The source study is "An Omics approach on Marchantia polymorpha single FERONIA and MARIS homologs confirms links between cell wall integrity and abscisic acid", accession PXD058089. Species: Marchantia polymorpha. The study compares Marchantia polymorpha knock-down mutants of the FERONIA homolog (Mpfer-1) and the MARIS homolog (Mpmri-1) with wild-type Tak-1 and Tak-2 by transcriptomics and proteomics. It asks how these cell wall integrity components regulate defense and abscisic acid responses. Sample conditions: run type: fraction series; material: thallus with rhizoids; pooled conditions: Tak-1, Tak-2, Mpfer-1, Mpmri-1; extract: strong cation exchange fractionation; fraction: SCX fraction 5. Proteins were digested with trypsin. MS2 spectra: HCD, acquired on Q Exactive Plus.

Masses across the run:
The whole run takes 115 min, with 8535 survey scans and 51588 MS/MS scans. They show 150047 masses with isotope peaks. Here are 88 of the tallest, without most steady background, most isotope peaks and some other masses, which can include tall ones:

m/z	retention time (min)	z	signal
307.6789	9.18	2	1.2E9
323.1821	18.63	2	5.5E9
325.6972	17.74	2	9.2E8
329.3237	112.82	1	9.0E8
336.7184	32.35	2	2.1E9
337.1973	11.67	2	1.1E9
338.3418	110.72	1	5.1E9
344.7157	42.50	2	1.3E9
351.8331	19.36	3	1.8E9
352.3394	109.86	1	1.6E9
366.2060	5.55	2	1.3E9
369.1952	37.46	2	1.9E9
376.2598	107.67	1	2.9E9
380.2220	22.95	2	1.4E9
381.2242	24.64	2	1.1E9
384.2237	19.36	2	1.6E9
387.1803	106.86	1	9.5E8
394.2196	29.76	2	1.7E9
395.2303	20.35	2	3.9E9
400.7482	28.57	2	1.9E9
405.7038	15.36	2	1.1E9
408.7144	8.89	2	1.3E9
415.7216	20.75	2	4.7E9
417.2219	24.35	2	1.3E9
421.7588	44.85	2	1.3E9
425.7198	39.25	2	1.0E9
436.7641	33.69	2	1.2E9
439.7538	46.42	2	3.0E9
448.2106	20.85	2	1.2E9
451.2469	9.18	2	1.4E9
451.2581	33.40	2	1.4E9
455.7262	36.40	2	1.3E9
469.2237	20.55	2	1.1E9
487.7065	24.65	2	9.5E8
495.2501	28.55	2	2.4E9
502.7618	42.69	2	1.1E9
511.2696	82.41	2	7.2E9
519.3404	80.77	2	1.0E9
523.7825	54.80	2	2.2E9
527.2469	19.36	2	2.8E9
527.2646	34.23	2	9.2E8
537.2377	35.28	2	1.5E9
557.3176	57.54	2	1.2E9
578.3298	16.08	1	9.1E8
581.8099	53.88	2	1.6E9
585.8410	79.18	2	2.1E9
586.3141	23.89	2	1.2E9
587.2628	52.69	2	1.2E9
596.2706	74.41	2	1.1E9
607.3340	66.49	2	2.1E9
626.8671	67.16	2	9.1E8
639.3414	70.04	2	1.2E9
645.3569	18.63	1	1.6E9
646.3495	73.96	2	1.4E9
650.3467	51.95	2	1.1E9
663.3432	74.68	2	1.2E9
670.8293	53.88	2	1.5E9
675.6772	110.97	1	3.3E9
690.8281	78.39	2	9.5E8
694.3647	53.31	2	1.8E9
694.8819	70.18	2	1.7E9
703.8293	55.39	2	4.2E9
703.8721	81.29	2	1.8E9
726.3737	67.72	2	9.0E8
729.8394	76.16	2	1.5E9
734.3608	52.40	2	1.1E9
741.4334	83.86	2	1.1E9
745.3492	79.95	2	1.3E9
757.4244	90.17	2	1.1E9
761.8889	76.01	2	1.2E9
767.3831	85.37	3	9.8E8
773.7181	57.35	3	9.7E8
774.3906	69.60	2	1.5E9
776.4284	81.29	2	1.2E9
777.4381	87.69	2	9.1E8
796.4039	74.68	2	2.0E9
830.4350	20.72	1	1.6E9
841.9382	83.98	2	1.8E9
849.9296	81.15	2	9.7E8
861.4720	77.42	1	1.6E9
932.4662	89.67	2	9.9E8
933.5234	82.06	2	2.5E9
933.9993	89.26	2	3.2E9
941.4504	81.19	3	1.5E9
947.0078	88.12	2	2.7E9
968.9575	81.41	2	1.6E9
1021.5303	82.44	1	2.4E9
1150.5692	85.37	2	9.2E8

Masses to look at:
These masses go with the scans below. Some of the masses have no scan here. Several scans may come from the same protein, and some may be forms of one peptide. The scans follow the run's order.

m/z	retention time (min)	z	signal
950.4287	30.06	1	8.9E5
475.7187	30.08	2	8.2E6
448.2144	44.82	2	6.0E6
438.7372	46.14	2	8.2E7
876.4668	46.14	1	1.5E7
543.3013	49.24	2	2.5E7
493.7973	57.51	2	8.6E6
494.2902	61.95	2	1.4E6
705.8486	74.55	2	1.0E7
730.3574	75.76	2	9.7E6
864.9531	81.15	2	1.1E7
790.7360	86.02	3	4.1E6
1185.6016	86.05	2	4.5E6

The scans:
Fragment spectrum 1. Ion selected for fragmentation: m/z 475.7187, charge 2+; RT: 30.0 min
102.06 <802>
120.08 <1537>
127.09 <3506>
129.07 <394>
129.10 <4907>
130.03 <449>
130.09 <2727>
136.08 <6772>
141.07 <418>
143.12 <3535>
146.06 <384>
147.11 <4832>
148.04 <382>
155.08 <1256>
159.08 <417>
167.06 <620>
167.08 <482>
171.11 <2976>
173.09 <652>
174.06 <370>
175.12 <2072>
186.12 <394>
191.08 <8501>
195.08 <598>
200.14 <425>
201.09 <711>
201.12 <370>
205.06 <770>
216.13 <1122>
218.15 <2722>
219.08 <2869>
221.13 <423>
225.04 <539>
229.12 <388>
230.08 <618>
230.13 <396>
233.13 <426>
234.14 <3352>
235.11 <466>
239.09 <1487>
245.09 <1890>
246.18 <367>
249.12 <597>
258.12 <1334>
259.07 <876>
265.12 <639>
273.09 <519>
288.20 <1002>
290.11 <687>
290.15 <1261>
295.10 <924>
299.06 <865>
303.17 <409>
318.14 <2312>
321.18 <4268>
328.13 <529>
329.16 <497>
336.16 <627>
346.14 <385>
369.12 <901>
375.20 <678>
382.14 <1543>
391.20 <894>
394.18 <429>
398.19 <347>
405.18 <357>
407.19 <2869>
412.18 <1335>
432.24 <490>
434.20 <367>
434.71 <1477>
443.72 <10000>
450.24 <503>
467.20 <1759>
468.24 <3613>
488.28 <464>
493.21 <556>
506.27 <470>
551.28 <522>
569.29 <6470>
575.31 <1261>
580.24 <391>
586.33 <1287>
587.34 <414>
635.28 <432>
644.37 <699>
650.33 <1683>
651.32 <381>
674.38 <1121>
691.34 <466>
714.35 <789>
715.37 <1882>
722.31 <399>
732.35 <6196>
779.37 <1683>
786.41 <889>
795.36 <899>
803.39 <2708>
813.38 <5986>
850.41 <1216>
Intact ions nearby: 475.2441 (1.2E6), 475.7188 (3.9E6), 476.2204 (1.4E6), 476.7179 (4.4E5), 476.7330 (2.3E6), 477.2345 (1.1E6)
Identified fragments: imm. F 120.08, y1-18 129.10, y1-17 130.09, imm. Y 136.08, y1 147.11, b2-64 155.08, a2 191.08, y2-18 216.13, b2 219.08, y2 234.14, y3-18 303.17, b3-64 318.14, y3 321.18, int. AYT 336.16, b3 382.14, int. YTF-18 394.18, int. YTF 412.18, p-64(2+) 443.72, y4-18 450.24, p-17(2+) 467.20, y4 468.24, y5-18 551.28, y5 569.29, y6-18 714.35, y6 732.35, y7 803.39
Possible peptides:
- M[+15.9949]AYTFSSK - confident
Protein: Lactoylglutathione lyase (Mp_1g15780, A0AAF6AQL1)

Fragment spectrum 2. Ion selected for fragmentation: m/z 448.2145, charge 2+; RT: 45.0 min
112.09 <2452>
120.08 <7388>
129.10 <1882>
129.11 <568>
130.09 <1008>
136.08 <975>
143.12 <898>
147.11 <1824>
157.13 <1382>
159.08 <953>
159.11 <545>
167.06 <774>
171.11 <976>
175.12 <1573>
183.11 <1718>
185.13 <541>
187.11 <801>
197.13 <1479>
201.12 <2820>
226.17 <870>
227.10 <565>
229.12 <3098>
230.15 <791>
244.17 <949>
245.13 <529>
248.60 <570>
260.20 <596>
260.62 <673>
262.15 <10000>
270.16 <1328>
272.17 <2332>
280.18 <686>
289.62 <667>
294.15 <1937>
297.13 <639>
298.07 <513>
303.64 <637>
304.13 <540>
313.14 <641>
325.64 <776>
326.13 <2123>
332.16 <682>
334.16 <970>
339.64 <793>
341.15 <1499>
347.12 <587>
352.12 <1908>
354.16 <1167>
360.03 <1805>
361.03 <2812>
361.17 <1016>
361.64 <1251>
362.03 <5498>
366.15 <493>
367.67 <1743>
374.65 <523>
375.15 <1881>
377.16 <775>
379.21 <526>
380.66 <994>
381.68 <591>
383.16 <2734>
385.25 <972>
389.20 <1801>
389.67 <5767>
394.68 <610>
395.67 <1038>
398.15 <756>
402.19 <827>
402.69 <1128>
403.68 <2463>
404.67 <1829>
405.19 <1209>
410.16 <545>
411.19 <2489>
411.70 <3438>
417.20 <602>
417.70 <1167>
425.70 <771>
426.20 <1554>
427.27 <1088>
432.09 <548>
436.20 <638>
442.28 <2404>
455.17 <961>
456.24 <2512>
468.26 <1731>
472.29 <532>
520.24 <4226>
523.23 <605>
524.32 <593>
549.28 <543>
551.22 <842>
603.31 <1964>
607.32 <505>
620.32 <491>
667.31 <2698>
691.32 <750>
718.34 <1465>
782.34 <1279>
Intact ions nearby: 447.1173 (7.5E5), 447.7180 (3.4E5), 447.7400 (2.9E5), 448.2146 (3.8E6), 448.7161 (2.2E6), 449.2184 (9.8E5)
Identified fragments: imm. F 120.08, y1-18 129.10, y1-17 130.09, y1 147.11, a2 201.12, b2 229.12, y2-64 230.15, y4(2+) 260.62, y2 294.15, y5(2+) 334.16, y6-17(2+) 383.16, y4-64 456.24, y4 520.24, y5-64 603.31, y5 667.31, y6-64 718.34, y6 782.34
Possible peptides:
- LDFPEM[+15.9949]K - confident
Protein: Lactoylglutathione lyase (Mp_1g15780, A0AAF6AQL1)

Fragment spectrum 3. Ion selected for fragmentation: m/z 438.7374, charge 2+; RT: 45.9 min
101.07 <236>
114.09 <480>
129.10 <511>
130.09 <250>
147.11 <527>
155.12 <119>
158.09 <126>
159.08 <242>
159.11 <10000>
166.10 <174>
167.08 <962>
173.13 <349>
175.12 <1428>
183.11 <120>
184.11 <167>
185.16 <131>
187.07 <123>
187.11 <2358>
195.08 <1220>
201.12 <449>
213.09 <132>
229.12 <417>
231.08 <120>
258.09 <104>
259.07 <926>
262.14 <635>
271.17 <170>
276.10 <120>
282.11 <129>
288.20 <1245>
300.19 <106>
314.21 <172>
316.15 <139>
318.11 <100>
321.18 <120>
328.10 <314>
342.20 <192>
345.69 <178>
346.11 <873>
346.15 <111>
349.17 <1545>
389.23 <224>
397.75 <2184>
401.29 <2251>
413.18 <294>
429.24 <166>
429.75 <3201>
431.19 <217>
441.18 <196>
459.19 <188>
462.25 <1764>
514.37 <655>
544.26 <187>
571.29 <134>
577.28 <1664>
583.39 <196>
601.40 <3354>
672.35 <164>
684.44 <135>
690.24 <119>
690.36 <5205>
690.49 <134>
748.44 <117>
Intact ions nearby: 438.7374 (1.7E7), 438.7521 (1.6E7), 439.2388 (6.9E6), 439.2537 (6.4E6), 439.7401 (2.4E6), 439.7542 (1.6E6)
Identified fragments: y1-18 129.10, y1-17 130.09, y1 147.11, a2 159.11, int. IS-28 173.13, int. IS-18 183.11, b2 187.11, int. IS 201.12, int. LD 229.12, y2 262.14, b3 300.19, int. DIS 316.15, int. LDI 342.20, y6(2+) 345.69, y3 349.17, int. LDIS 429.24, y4 462.25, y5 577.28, y6-18 672.35, y6 690.36
Possible peptides:
- SVLDISDK - confident
Protein: eIF-4F 25 kDa subunit (AXG93_3016s1100, A0A176WBP8)

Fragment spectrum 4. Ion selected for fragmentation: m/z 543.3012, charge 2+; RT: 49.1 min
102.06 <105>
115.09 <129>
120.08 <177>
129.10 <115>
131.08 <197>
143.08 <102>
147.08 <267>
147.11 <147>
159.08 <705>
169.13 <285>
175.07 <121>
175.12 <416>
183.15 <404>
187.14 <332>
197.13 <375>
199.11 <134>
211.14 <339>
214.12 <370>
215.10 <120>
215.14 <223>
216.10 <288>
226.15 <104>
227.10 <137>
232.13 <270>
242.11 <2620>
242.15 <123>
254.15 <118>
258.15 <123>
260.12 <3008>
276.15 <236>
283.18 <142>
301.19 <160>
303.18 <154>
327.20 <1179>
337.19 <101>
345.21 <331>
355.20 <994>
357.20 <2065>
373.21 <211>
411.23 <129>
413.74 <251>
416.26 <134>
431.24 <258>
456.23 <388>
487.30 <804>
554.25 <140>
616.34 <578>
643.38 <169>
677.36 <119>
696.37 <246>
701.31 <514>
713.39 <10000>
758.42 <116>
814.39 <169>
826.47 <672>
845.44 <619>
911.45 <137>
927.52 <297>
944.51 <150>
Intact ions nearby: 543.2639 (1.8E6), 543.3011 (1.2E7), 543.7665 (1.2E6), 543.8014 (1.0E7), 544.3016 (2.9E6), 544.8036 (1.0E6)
Identified fragments: imm. E 102.06, a2 131.08, b2 159.08, y1 175.12, int. LP-28 183.15, int. TL-28 187.14, int. TL-18 197.13, int. PE-28 199.11, int. LP 211.14, int. TL 215.14, int. PE 227.10, a3 232.13, b3-18 242.11, int. LQ 242.15, b3 260.12, y2 303.18, a4 345.21, b4-18 355.20, y6(2+) 357.20, b4 373.21, int. LPEA 411.23, y7(2+) 413.74, y3 416.26, y4 487.30, y5 616.34, y6-17 696.37, y6 713.39, y7 826.47, y8 927.52
Possible peptides:
- TGTLPEALQR - confident
Protein: 3-hydroxyisobutyryl-CoA hydrolase (AXG93_1615s1330, A0A176VUK5)
Likely also present: SSPIFYDEK (2+), giving y1 147.11, b2 175.07, y2 276.15, y4 554.25, y5 701.31, y6 814.39, y7 911.45

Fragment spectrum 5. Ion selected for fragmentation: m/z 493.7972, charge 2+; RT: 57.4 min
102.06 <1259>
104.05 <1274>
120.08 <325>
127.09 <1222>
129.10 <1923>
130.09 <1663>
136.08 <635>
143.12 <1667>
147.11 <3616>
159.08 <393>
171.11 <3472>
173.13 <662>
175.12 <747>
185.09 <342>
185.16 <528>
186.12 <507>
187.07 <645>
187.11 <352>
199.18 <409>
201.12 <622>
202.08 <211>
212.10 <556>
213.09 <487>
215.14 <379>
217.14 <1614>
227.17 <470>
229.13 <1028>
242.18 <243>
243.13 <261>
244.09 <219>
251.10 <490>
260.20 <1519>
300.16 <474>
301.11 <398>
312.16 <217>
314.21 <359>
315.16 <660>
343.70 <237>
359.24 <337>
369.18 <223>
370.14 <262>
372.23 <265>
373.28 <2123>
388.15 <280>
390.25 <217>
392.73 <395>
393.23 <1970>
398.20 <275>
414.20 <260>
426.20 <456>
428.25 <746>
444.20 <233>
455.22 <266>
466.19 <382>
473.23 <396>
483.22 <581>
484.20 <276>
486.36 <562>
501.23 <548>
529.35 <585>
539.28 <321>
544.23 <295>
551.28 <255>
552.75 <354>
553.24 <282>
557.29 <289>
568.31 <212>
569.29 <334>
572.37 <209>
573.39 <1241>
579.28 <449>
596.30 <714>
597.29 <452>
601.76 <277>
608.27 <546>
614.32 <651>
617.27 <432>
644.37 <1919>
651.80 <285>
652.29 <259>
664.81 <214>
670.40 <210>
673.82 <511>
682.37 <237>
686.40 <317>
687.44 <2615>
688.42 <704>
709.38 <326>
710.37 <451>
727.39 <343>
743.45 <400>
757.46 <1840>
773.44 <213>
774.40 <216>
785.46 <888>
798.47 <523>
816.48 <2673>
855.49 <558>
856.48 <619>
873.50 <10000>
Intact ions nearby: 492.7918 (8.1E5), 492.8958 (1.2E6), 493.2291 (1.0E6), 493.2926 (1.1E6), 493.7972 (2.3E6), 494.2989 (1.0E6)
Identified fragments: imm. E 102.06, y1-18 129.10, y1-17 130.09, a2 143.12, y1 147.11, int. GE-28 159.08, b2 171.11, int. SI-28 173.13, int. GE 187.07, int. IL-28 199.18, int. SI 201.12, int. NS 202.08, int. IL 227.17, y2-18 242.18, int. EN 244.09, y2 260.20, b3 300.16, int. GEN 301.11, int. SIL 314.21, int. NSI 315.16, y3 373.28, int. GENS 388.15, b4 414.20, y8-18(2+) 428.25, a5 473.23, b5-18 483.22, b5-17 484.20, y4 486.36, b5 501.23, y5 573.39, b6-18 596.30, b6-17 597.29, b6 614.32, y6 687.44, b7-18 709.38, b7-17 710.37, b7 727.39, y7-18 798.47, y7 816.48, y8-18 855.49, y8-17 856.48, y8 873.50
Possible peptides:
- LGENSILIK - confident
Protein: 3-hydroxyisobutyryl-CoA hydrolase (AXG93_1615s1330, A0A176VUK5)

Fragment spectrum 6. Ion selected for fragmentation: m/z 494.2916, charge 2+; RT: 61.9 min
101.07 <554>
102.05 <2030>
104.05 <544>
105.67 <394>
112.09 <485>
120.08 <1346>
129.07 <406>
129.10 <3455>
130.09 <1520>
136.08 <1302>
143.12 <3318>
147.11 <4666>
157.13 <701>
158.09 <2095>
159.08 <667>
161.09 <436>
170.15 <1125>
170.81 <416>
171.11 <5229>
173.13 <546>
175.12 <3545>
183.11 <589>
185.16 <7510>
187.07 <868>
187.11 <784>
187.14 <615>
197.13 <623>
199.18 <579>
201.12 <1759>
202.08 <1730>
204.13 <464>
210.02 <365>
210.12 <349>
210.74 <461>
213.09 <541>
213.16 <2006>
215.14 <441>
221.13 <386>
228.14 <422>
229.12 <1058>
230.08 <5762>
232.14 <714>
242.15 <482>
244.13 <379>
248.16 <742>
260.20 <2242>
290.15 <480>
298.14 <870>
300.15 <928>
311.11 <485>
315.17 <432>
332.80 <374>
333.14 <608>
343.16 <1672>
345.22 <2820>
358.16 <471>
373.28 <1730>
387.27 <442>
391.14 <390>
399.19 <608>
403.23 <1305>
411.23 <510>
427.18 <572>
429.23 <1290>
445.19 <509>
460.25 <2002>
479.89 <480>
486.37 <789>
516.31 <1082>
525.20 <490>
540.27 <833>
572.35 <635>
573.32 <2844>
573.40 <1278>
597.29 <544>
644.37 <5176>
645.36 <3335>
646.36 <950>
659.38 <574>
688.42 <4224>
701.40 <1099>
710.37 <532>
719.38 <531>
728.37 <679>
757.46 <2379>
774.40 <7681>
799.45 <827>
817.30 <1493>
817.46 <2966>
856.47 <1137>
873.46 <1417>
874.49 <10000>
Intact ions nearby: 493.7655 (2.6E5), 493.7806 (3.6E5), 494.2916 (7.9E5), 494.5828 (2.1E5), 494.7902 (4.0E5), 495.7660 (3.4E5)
Compared with scan 5, this peptide measures about 0.99 Da heavier. The peaks in common include scan 5's b2, b3, y1, y2, y3, y4 and y5. Moved by the same mass: that scan's b7 to 728.37, y6 to 688.42, y7 to 817.46, y8 to 874.49.
Identified fragments: imm. E 102.05, y1-18 129.10, y1-17 130.09, a2 143.12, y1 147.11, b2 171.11, y2 260.20, b3 300.15, y3 373.28, y8-17(2+) 429.23, int. EN[+0.9840]SI 445.19, y4 486.37, y5 573.40, b6-18 597.29, y6 688.42, b7-18 710.37, b7 728.37, y7-18 799.45, y7 817.46, y8-18 856.47, y8 874.49
Possible peptides:
- LGEN[+0.9840]SILIK - confident
Protein: 3-hydroxyisobutyryl-CoA hydrolase (AXG93_1615s1330, A0A176VUK5)

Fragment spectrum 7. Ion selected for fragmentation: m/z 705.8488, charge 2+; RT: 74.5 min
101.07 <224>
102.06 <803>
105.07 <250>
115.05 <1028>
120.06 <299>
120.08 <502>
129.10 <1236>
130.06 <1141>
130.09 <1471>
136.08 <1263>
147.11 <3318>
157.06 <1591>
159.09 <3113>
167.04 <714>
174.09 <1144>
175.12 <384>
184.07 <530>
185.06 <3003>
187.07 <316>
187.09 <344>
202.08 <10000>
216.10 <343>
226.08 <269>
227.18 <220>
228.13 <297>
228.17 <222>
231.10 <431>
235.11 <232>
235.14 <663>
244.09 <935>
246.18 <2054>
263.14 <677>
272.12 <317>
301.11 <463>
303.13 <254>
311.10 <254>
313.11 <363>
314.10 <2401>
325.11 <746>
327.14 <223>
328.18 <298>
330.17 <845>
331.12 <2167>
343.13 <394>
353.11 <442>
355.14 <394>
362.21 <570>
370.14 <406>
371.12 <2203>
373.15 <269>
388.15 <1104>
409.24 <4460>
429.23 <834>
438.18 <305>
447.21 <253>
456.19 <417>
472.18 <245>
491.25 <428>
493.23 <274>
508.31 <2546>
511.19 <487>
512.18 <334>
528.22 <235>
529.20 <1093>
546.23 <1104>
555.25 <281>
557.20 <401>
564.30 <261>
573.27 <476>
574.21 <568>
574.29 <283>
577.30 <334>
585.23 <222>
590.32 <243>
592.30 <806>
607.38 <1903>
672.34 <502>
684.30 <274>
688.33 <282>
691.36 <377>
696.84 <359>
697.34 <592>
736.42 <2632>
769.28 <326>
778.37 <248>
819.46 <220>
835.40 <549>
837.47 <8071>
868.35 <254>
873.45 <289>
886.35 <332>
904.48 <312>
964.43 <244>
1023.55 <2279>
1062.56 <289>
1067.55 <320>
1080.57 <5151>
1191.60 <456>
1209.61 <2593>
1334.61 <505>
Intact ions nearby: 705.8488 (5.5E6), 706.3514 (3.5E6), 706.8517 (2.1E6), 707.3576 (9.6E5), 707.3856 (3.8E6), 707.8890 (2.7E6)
Identified fragments: imm. E 102.06, y1-18 129.10, y1-17 130.09, imm. Y 136.08, y1 147.11, imm. W 159.09, a2 174.09, b2-18 184.07, b2-17 185.06, int. EG 187.07, b2 202.08, y2-18 228.17, int. TE 231.10, int. VY-28 235.14, y2 246.18, int. VY 263.14, int. NEG 301.11, a3 303.13, b3-18 313.11, b3-17 314.10, int. EVV 328.18, int. TEV 330.17, b3 331.12, int. EGW-18 355.14, int. VVY 362.21, b4-18 370.14, b4-17 371.12, int. EGW 373.15, b4 388.15, y3 409.24, int. TEVV 429.23, int. EVVY 491.25, y4 508.31, b5-17 557.20, y5 607.38, p-18(2+) 696.84, p-17(2+) 697.34, y6 736.42, y7-18 819.46, y7 837.47, b8-17 886.35, y8 1023.55, y9-18 1062.56, y9 1080.57, y10-18 1191.60, y10 1209.61
Possible peptides:
- SNEGWTEVVYVK - confident
Protein: 3-hydroxyisobutyryl-CoA hydrolase (AXG93_1615s1330, A0A176VUK5)

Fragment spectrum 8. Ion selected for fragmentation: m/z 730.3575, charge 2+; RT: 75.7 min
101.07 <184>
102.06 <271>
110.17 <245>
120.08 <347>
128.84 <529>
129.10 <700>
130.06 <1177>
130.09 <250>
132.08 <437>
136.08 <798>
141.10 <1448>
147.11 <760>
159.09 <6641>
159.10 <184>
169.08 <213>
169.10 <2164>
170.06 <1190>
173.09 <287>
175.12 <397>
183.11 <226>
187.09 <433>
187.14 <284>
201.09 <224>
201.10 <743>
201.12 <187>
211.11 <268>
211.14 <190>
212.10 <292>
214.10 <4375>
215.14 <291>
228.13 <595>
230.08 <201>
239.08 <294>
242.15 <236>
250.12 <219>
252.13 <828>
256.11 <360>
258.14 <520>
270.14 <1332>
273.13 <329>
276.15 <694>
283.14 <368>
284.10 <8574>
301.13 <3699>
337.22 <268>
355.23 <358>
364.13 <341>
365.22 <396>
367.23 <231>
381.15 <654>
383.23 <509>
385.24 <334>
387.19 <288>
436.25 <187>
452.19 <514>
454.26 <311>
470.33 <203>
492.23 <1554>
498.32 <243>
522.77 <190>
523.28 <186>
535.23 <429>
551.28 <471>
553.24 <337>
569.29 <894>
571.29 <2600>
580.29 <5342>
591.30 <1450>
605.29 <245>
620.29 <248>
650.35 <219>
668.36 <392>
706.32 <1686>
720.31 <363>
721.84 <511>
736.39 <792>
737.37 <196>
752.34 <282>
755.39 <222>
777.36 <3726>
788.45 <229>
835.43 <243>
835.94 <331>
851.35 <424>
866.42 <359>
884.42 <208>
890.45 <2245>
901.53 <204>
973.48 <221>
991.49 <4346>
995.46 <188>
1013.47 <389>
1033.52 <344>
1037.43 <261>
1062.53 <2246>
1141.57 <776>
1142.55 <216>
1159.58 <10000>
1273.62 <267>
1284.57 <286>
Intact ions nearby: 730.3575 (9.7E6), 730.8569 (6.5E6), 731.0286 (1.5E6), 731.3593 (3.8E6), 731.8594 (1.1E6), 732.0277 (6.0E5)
Identified fragments: imm. E 102.06, y1-18 129.10, y1-17 130.09, int. PA-28 141.10, y1 147.11, imm. W 159.09, int. PA 169.10, int. AT 173.09, int. TL-28 187.14, int. NP 212.10, int. TL 215.14, int. PAT-18 252.13, y2-18 258.14, int. PAT 270.14, a2 273.13, y2 276.15, int. NPA 283.14, b2-17 284.10, b2 301.13, b3-17 381.15, int. PATL 383.23, y3-18 387.19, b4-17 452.19, int. PATLA 454.26, y4 492.23, y10-18(2+) 522.77, b5-17 553.24, int. PATLAD 569.29, y11-18(2+) 571.29, y11(2+) 580.29, y5 591.30, y6 706.32, p-17(2+) 721.84, y7 777.36, y8 890.45, y9-18 973.48, y9 991.49, y10 1062.53, y11-18 1141.57, y11-17 1142.55, y11 1159.58, y12 1273.62
Possible peptides:
- WNPATLADVSEEK - confident
Protein: 3-hydroxyisobutyryl-CoA hydrolase (AXG93_1615s1330, A0A176VUK5)

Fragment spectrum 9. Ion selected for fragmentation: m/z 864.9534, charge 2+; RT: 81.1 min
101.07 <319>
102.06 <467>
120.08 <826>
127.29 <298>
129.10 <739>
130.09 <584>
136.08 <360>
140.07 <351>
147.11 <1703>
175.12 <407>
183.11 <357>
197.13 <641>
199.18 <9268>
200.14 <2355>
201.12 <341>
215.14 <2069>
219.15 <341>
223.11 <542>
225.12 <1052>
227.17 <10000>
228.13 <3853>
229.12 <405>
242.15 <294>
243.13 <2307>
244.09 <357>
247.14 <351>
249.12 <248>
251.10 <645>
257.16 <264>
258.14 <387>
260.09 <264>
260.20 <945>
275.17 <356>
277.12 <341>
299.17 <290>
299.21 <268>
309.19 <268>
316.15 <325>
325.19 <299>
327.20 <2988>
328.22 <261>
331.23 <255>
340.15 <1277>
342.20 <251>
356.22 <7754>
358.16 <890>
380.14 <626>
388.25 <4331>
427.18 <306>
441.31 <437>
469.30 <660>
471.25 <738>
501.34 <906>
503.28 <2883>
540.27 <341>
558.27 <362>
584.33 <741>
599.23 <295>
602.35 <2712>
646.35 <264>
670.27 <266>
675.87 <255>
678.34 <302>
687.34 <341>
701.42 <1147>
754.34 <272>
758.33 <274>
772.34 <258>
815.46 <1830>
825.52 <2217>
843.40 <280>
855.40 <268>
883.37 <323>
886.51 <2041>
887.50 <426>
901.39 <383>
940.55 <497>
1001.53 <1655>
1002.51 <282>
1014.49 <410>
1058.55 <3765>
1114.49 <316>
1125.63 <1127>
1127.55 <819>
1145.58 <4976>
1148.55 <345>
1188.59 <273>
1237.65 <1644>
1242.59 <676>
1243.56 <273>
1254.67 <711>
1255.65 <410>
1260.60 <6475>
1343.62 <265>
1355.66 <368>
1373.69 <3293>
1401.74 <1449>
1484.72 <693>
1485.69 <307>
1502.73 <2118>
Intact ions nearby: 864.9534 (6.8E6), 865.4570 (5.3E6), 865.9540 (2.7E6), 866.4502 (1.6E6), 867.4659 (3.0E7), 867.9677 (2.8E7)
Identified fragments: imm. E 102.06, y1-18 129.10, y1-17 130.09, y1 147.11, a2 199.18, int. LD-28 201.12, int. LE-28 215.14, int. LE-18 225.12, b2 227.17, int. LD 229.12, int. GAI 242.15, int. LE 243.13, int. GDA 244.09, int. DSG 260.09, y2 260.20, int. LDS 316.15, a3 328.22, y3 331.23, int. ELD-18 340.15, b3 356.22, int. ELD 358.16, y4 388.25, a4 441.31, b4 469.30, int. LELD 471.25, y5 503.28, b5 584.33, y6 602.35, y14-18(2+) 678.34, y14(2+) 687.34, y7 701.42, y8 815.46, b8 843.40, y9 886.51, y10 1001.53, y11 1058.55, b11 1127.55, y12 1145.58, y13-18 1242.59, y13 1260.60, y14 1373.69, y15-18 1484.72, y15-17 1485.69, y15 1502.73
Possible peptides:
- LLELDSGDANVVDGAIK - confident
Protein: 3-hydroxyisobutyryl-CoA hydrolase (AXG93_1615s1330, A0A176VUK5)

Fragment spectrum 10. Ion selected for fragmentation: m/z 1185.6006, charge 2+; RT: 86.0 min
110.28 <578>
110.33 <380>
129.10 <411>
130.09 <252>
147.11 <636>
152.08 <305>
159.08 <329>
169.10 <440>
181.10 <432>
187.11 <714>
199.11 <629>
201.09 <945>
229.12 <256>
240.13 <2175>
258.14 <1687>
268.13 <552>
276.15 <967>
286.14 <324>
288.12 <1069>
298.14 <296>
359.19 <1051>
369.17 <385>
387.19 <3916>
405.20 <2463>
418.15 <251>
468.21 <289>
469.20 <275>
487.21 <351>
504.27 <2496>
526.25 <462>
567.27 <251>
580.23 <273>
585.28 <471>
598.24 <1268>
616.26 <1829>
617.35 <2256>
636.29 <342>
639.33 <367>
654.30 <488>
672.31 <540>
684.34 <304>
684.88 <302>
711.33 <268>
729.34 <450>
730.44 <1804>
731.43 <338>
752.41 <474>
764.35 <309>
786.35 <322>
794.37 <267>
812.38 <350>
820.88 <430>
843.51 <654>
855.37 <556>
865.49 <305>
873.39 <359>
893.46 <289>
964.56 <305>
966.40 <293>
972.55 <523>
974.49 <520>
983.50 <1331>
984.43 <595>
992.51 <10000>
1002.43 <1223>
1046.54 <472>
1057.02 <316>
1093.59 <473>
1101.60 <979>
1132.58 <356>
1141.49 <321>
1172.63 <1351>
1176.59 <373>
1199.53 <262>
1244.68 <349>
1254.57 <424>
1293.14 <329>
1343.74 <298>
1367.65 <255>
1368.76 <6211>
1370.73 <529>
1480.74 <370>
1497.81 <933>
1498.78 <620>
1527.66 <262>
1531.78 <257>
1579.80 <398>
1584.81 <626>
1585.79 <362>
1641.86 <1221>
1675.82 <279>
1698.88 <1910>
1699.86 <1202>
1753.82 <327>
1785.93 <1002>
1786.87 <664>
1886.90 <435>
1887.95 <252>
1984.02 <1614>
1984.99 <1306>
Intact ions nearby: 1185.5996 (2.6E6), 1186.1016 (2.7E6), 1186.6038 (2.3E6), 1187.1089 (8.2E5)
Identified fragments: y1-18 129.10, y1-17 130.09, y1 147.11, int. SA 159.08, b2-18 169.10, int. PT-18 181.10, b2 187.11, int. PT 199.11, int. AE 201.09, int. VE 229.12, b3-18 240.13, b3 258.14, int. PTS-18 268.13, y2 276.15, int. PTS 286.14, int. SAE 288.12, int. AEP 298.14, a4 359.19, b4-18 369.17, b4 387.19, y3 405.20, int. PTSGGS 487.21, y4 504.27, int. PVAEE 526.25, b6-18 567.27, b6 585.28, y5 617.35, int. PVAEEI 639.33, b7-18 654.30, b7 672.31, y12(2+) 684.88, b8-18 711.33, b8 729.34, y6 730.44, b9 786.35, y7 843.51, b10-18 855.37, b10 873.39, y17(2+) 893.46, y8 972.55, y19-18(2+) 983.50, b11-18 984.43, y19(2+) 992.51, b11 1002.43, y20(2+) 1057.02, y9 1101.60, y10 1172.63, p-18(2+) 1176.59, y12 1368.76, y13 1497.81, b16 1527.66, y14 1584.81, y15 1641.86, y16 1698.88, b18 1753.82, y17 1785.93, y19 1984.02
Possible peptides:
- VSAEPTSGGSEPVAEEILLVEEK - confident
Protein: 3-hydroxyisobutyryl-CoA hydrolase (AXG93_1615s1330, A0A176VUK5)

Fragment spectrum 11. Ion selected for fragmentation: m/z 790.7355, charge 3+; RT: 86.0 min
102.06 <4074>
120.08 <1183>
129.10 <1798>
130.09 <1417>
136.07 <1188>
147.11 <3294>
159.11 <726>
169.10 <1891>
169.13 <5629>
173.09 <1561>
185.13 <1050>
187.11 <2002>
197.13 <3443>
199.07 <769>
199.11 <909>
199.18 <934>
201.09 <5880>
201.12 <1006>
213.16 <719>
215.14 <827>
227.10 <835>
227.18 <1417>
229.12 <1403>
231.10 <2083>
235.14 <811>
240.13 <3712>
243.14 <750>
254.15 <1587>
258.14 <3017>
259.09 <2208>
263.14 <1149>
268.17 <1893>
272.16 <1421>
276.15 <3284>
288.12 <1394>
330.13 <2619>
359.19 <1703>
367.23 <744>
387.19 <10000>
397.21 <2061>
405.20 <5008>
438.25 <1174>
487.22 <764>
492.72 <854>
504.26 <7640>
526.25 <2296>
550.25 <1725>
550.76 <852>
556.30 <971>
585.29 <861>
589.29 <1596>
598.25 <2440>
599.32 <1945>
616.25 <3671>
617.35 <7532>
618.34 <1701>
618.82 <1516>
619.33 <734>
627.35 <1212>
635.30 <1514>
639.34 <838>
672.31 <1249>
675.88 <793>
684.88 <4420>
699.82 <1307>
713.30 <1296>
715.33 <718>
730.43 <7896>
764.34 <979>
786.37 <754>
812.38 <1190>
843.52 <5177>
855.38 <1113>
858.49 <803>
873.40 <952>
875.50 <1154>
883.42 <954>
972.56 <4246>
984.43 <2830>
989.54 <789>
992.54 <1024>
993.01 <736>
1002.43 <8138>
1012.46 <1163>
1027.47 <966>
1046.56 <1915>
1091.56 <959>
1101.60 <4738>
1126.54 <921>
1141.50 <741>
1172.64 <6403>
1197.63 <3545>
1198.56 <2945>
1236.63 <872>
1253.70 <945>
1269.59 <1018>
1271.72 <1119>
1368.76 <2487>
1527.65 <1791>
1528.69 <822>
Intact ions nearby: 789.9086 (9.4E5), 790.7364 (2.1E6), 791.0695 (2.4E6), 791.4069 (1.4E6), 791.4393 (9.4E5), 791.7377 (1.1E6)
The same neutral mass as scan 10, at another charge and at about the same time. Shared peaks include that scan's y5, y6, y7, y8, y9, y10, y12 and y12(2+).
Identified fragments: imm. E 102.06, y1-18 129.10, y1-17 130.09, y1 147.11, a2 159.11, b2-18 169.10, int. PV-28 169.13, int. AE-28 173.09, b2 187.11, int. PV 197.13, int. PT 199.11, int. IL-28 199.18, int. AE 201.09, int. VE-28 201.12, int. LV 213.16, int. EI-28 215.14, int. EP 227.10, int. IL 227.18, int. VE 229.12, int. EE-28 231.10, b3-18 240.13, int. EI 243.14, b3 258.14, int. EE 259.09, int. PVA 268.17, y2 276.15, int. SAE 288.12, int. AEE 330.13, a4 359.19, b4 387.19, int. EPVA 397.21, y3 405.20, y4 504.26, int. PVAEE 526.25, b6 585.29, y5 617.35, y11-18(2+) 627.35, int. PVAEEI 639.34, b7 672.31, y12-18(2+) 675.88, y12(2+) 684.88, y6 730.43, y7 843.52, b10-18 855.38, b10 873.40, y8 972.56, b11-18 984.43, b11 1002.43, y9 1101.60, y10 1172.64, b13 1198.56, y11-18 1253.70, b14 1269.59, y11 1271.72, y12 1368.76
Possible peptides:
- VSAEPTSGGSEPVAEEILLVEEK - confident
Protein: 3-hydroxyisobutyryl-CoA hydrolase (AXG93_1615s1330, A0A176VUK5)

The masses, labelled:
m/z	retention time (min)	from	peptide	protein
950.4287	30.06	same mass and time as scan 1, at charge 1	M[+15.9949]AYTFSSK	Lactoylglutathione lyase (A0AAF6AQL1)
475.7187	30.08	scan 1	M[+15.9949]AYTFSSK	Lactoylglutathione lyase (A0AAF6AQL1)
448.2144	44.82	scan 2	LDFPEM[+15.9949]K	Lactoylglutathione lyase (A0AAF6AQL1)
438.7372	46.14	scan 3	SVLDISDK	eIF-4F 25 kDa subunit (A0A176WBP8)
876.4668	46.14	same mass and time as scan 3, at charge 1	SVLDISDK	eIF-4F 25 kDa subunit (A0A176WBP8)
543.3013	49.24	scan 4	TGTLPEALQR	3-hydroxyisobutyryl-CoA hydrolase (A0A176VUK5)
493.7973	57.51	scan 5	LGENSILIK	3-hydroxyisobutyryl-CoA hydrolase (A0A176VUK5)
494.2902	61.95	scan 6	LGEN[+0.9840]SILIK	3-hydroxyisobutyryl-CoA hydrolase (A0A176VUK5)
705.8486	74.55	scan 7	SNEGWTEVVYVK	3-hydroxyisobutyryl-CoA hydrolase (A0A176VUK5)
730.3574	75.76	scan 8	WNPATLADVSEEK	3-hydroxyisobutyryl-CoA hydrolase (A0A176VUK5)
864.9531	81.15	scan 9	LLELDSGDANVVDGAIK	3-hydroxyisobutyryl-CoA hydrolase (A0A176VUK5)
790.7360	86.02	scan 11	VSAEPTSGGSEPVAEEILLVEEK	3-hydroxyisobutyryl-CoA hydrolase (A0A176VUK5)
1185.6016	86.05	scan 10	VSAEPTSGGSEPVAEEILLVEEK	3-hydroxyisobutyryl-CoA hydrolase (A0A176VUK5)

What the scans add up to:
- Scans 1 and 2: 2 peptides of Lactoylglutathione lyase (Mp_1g15780, A0AAF6AQL1). These scans cover residues 122-128 and 150-157 of its 247 residues.
- Scans 4, 5, 6, 7, 8, 9, 10 and 11: 6 peptides of 3-hydroxyisobutyryl-CoA hydrolase (AXG93_1615s1330, A0A176VUK5). These scans cover residues 2-24, 89-100, 208-224, 232-240, 301-310 and 344-356 of its 396 residues.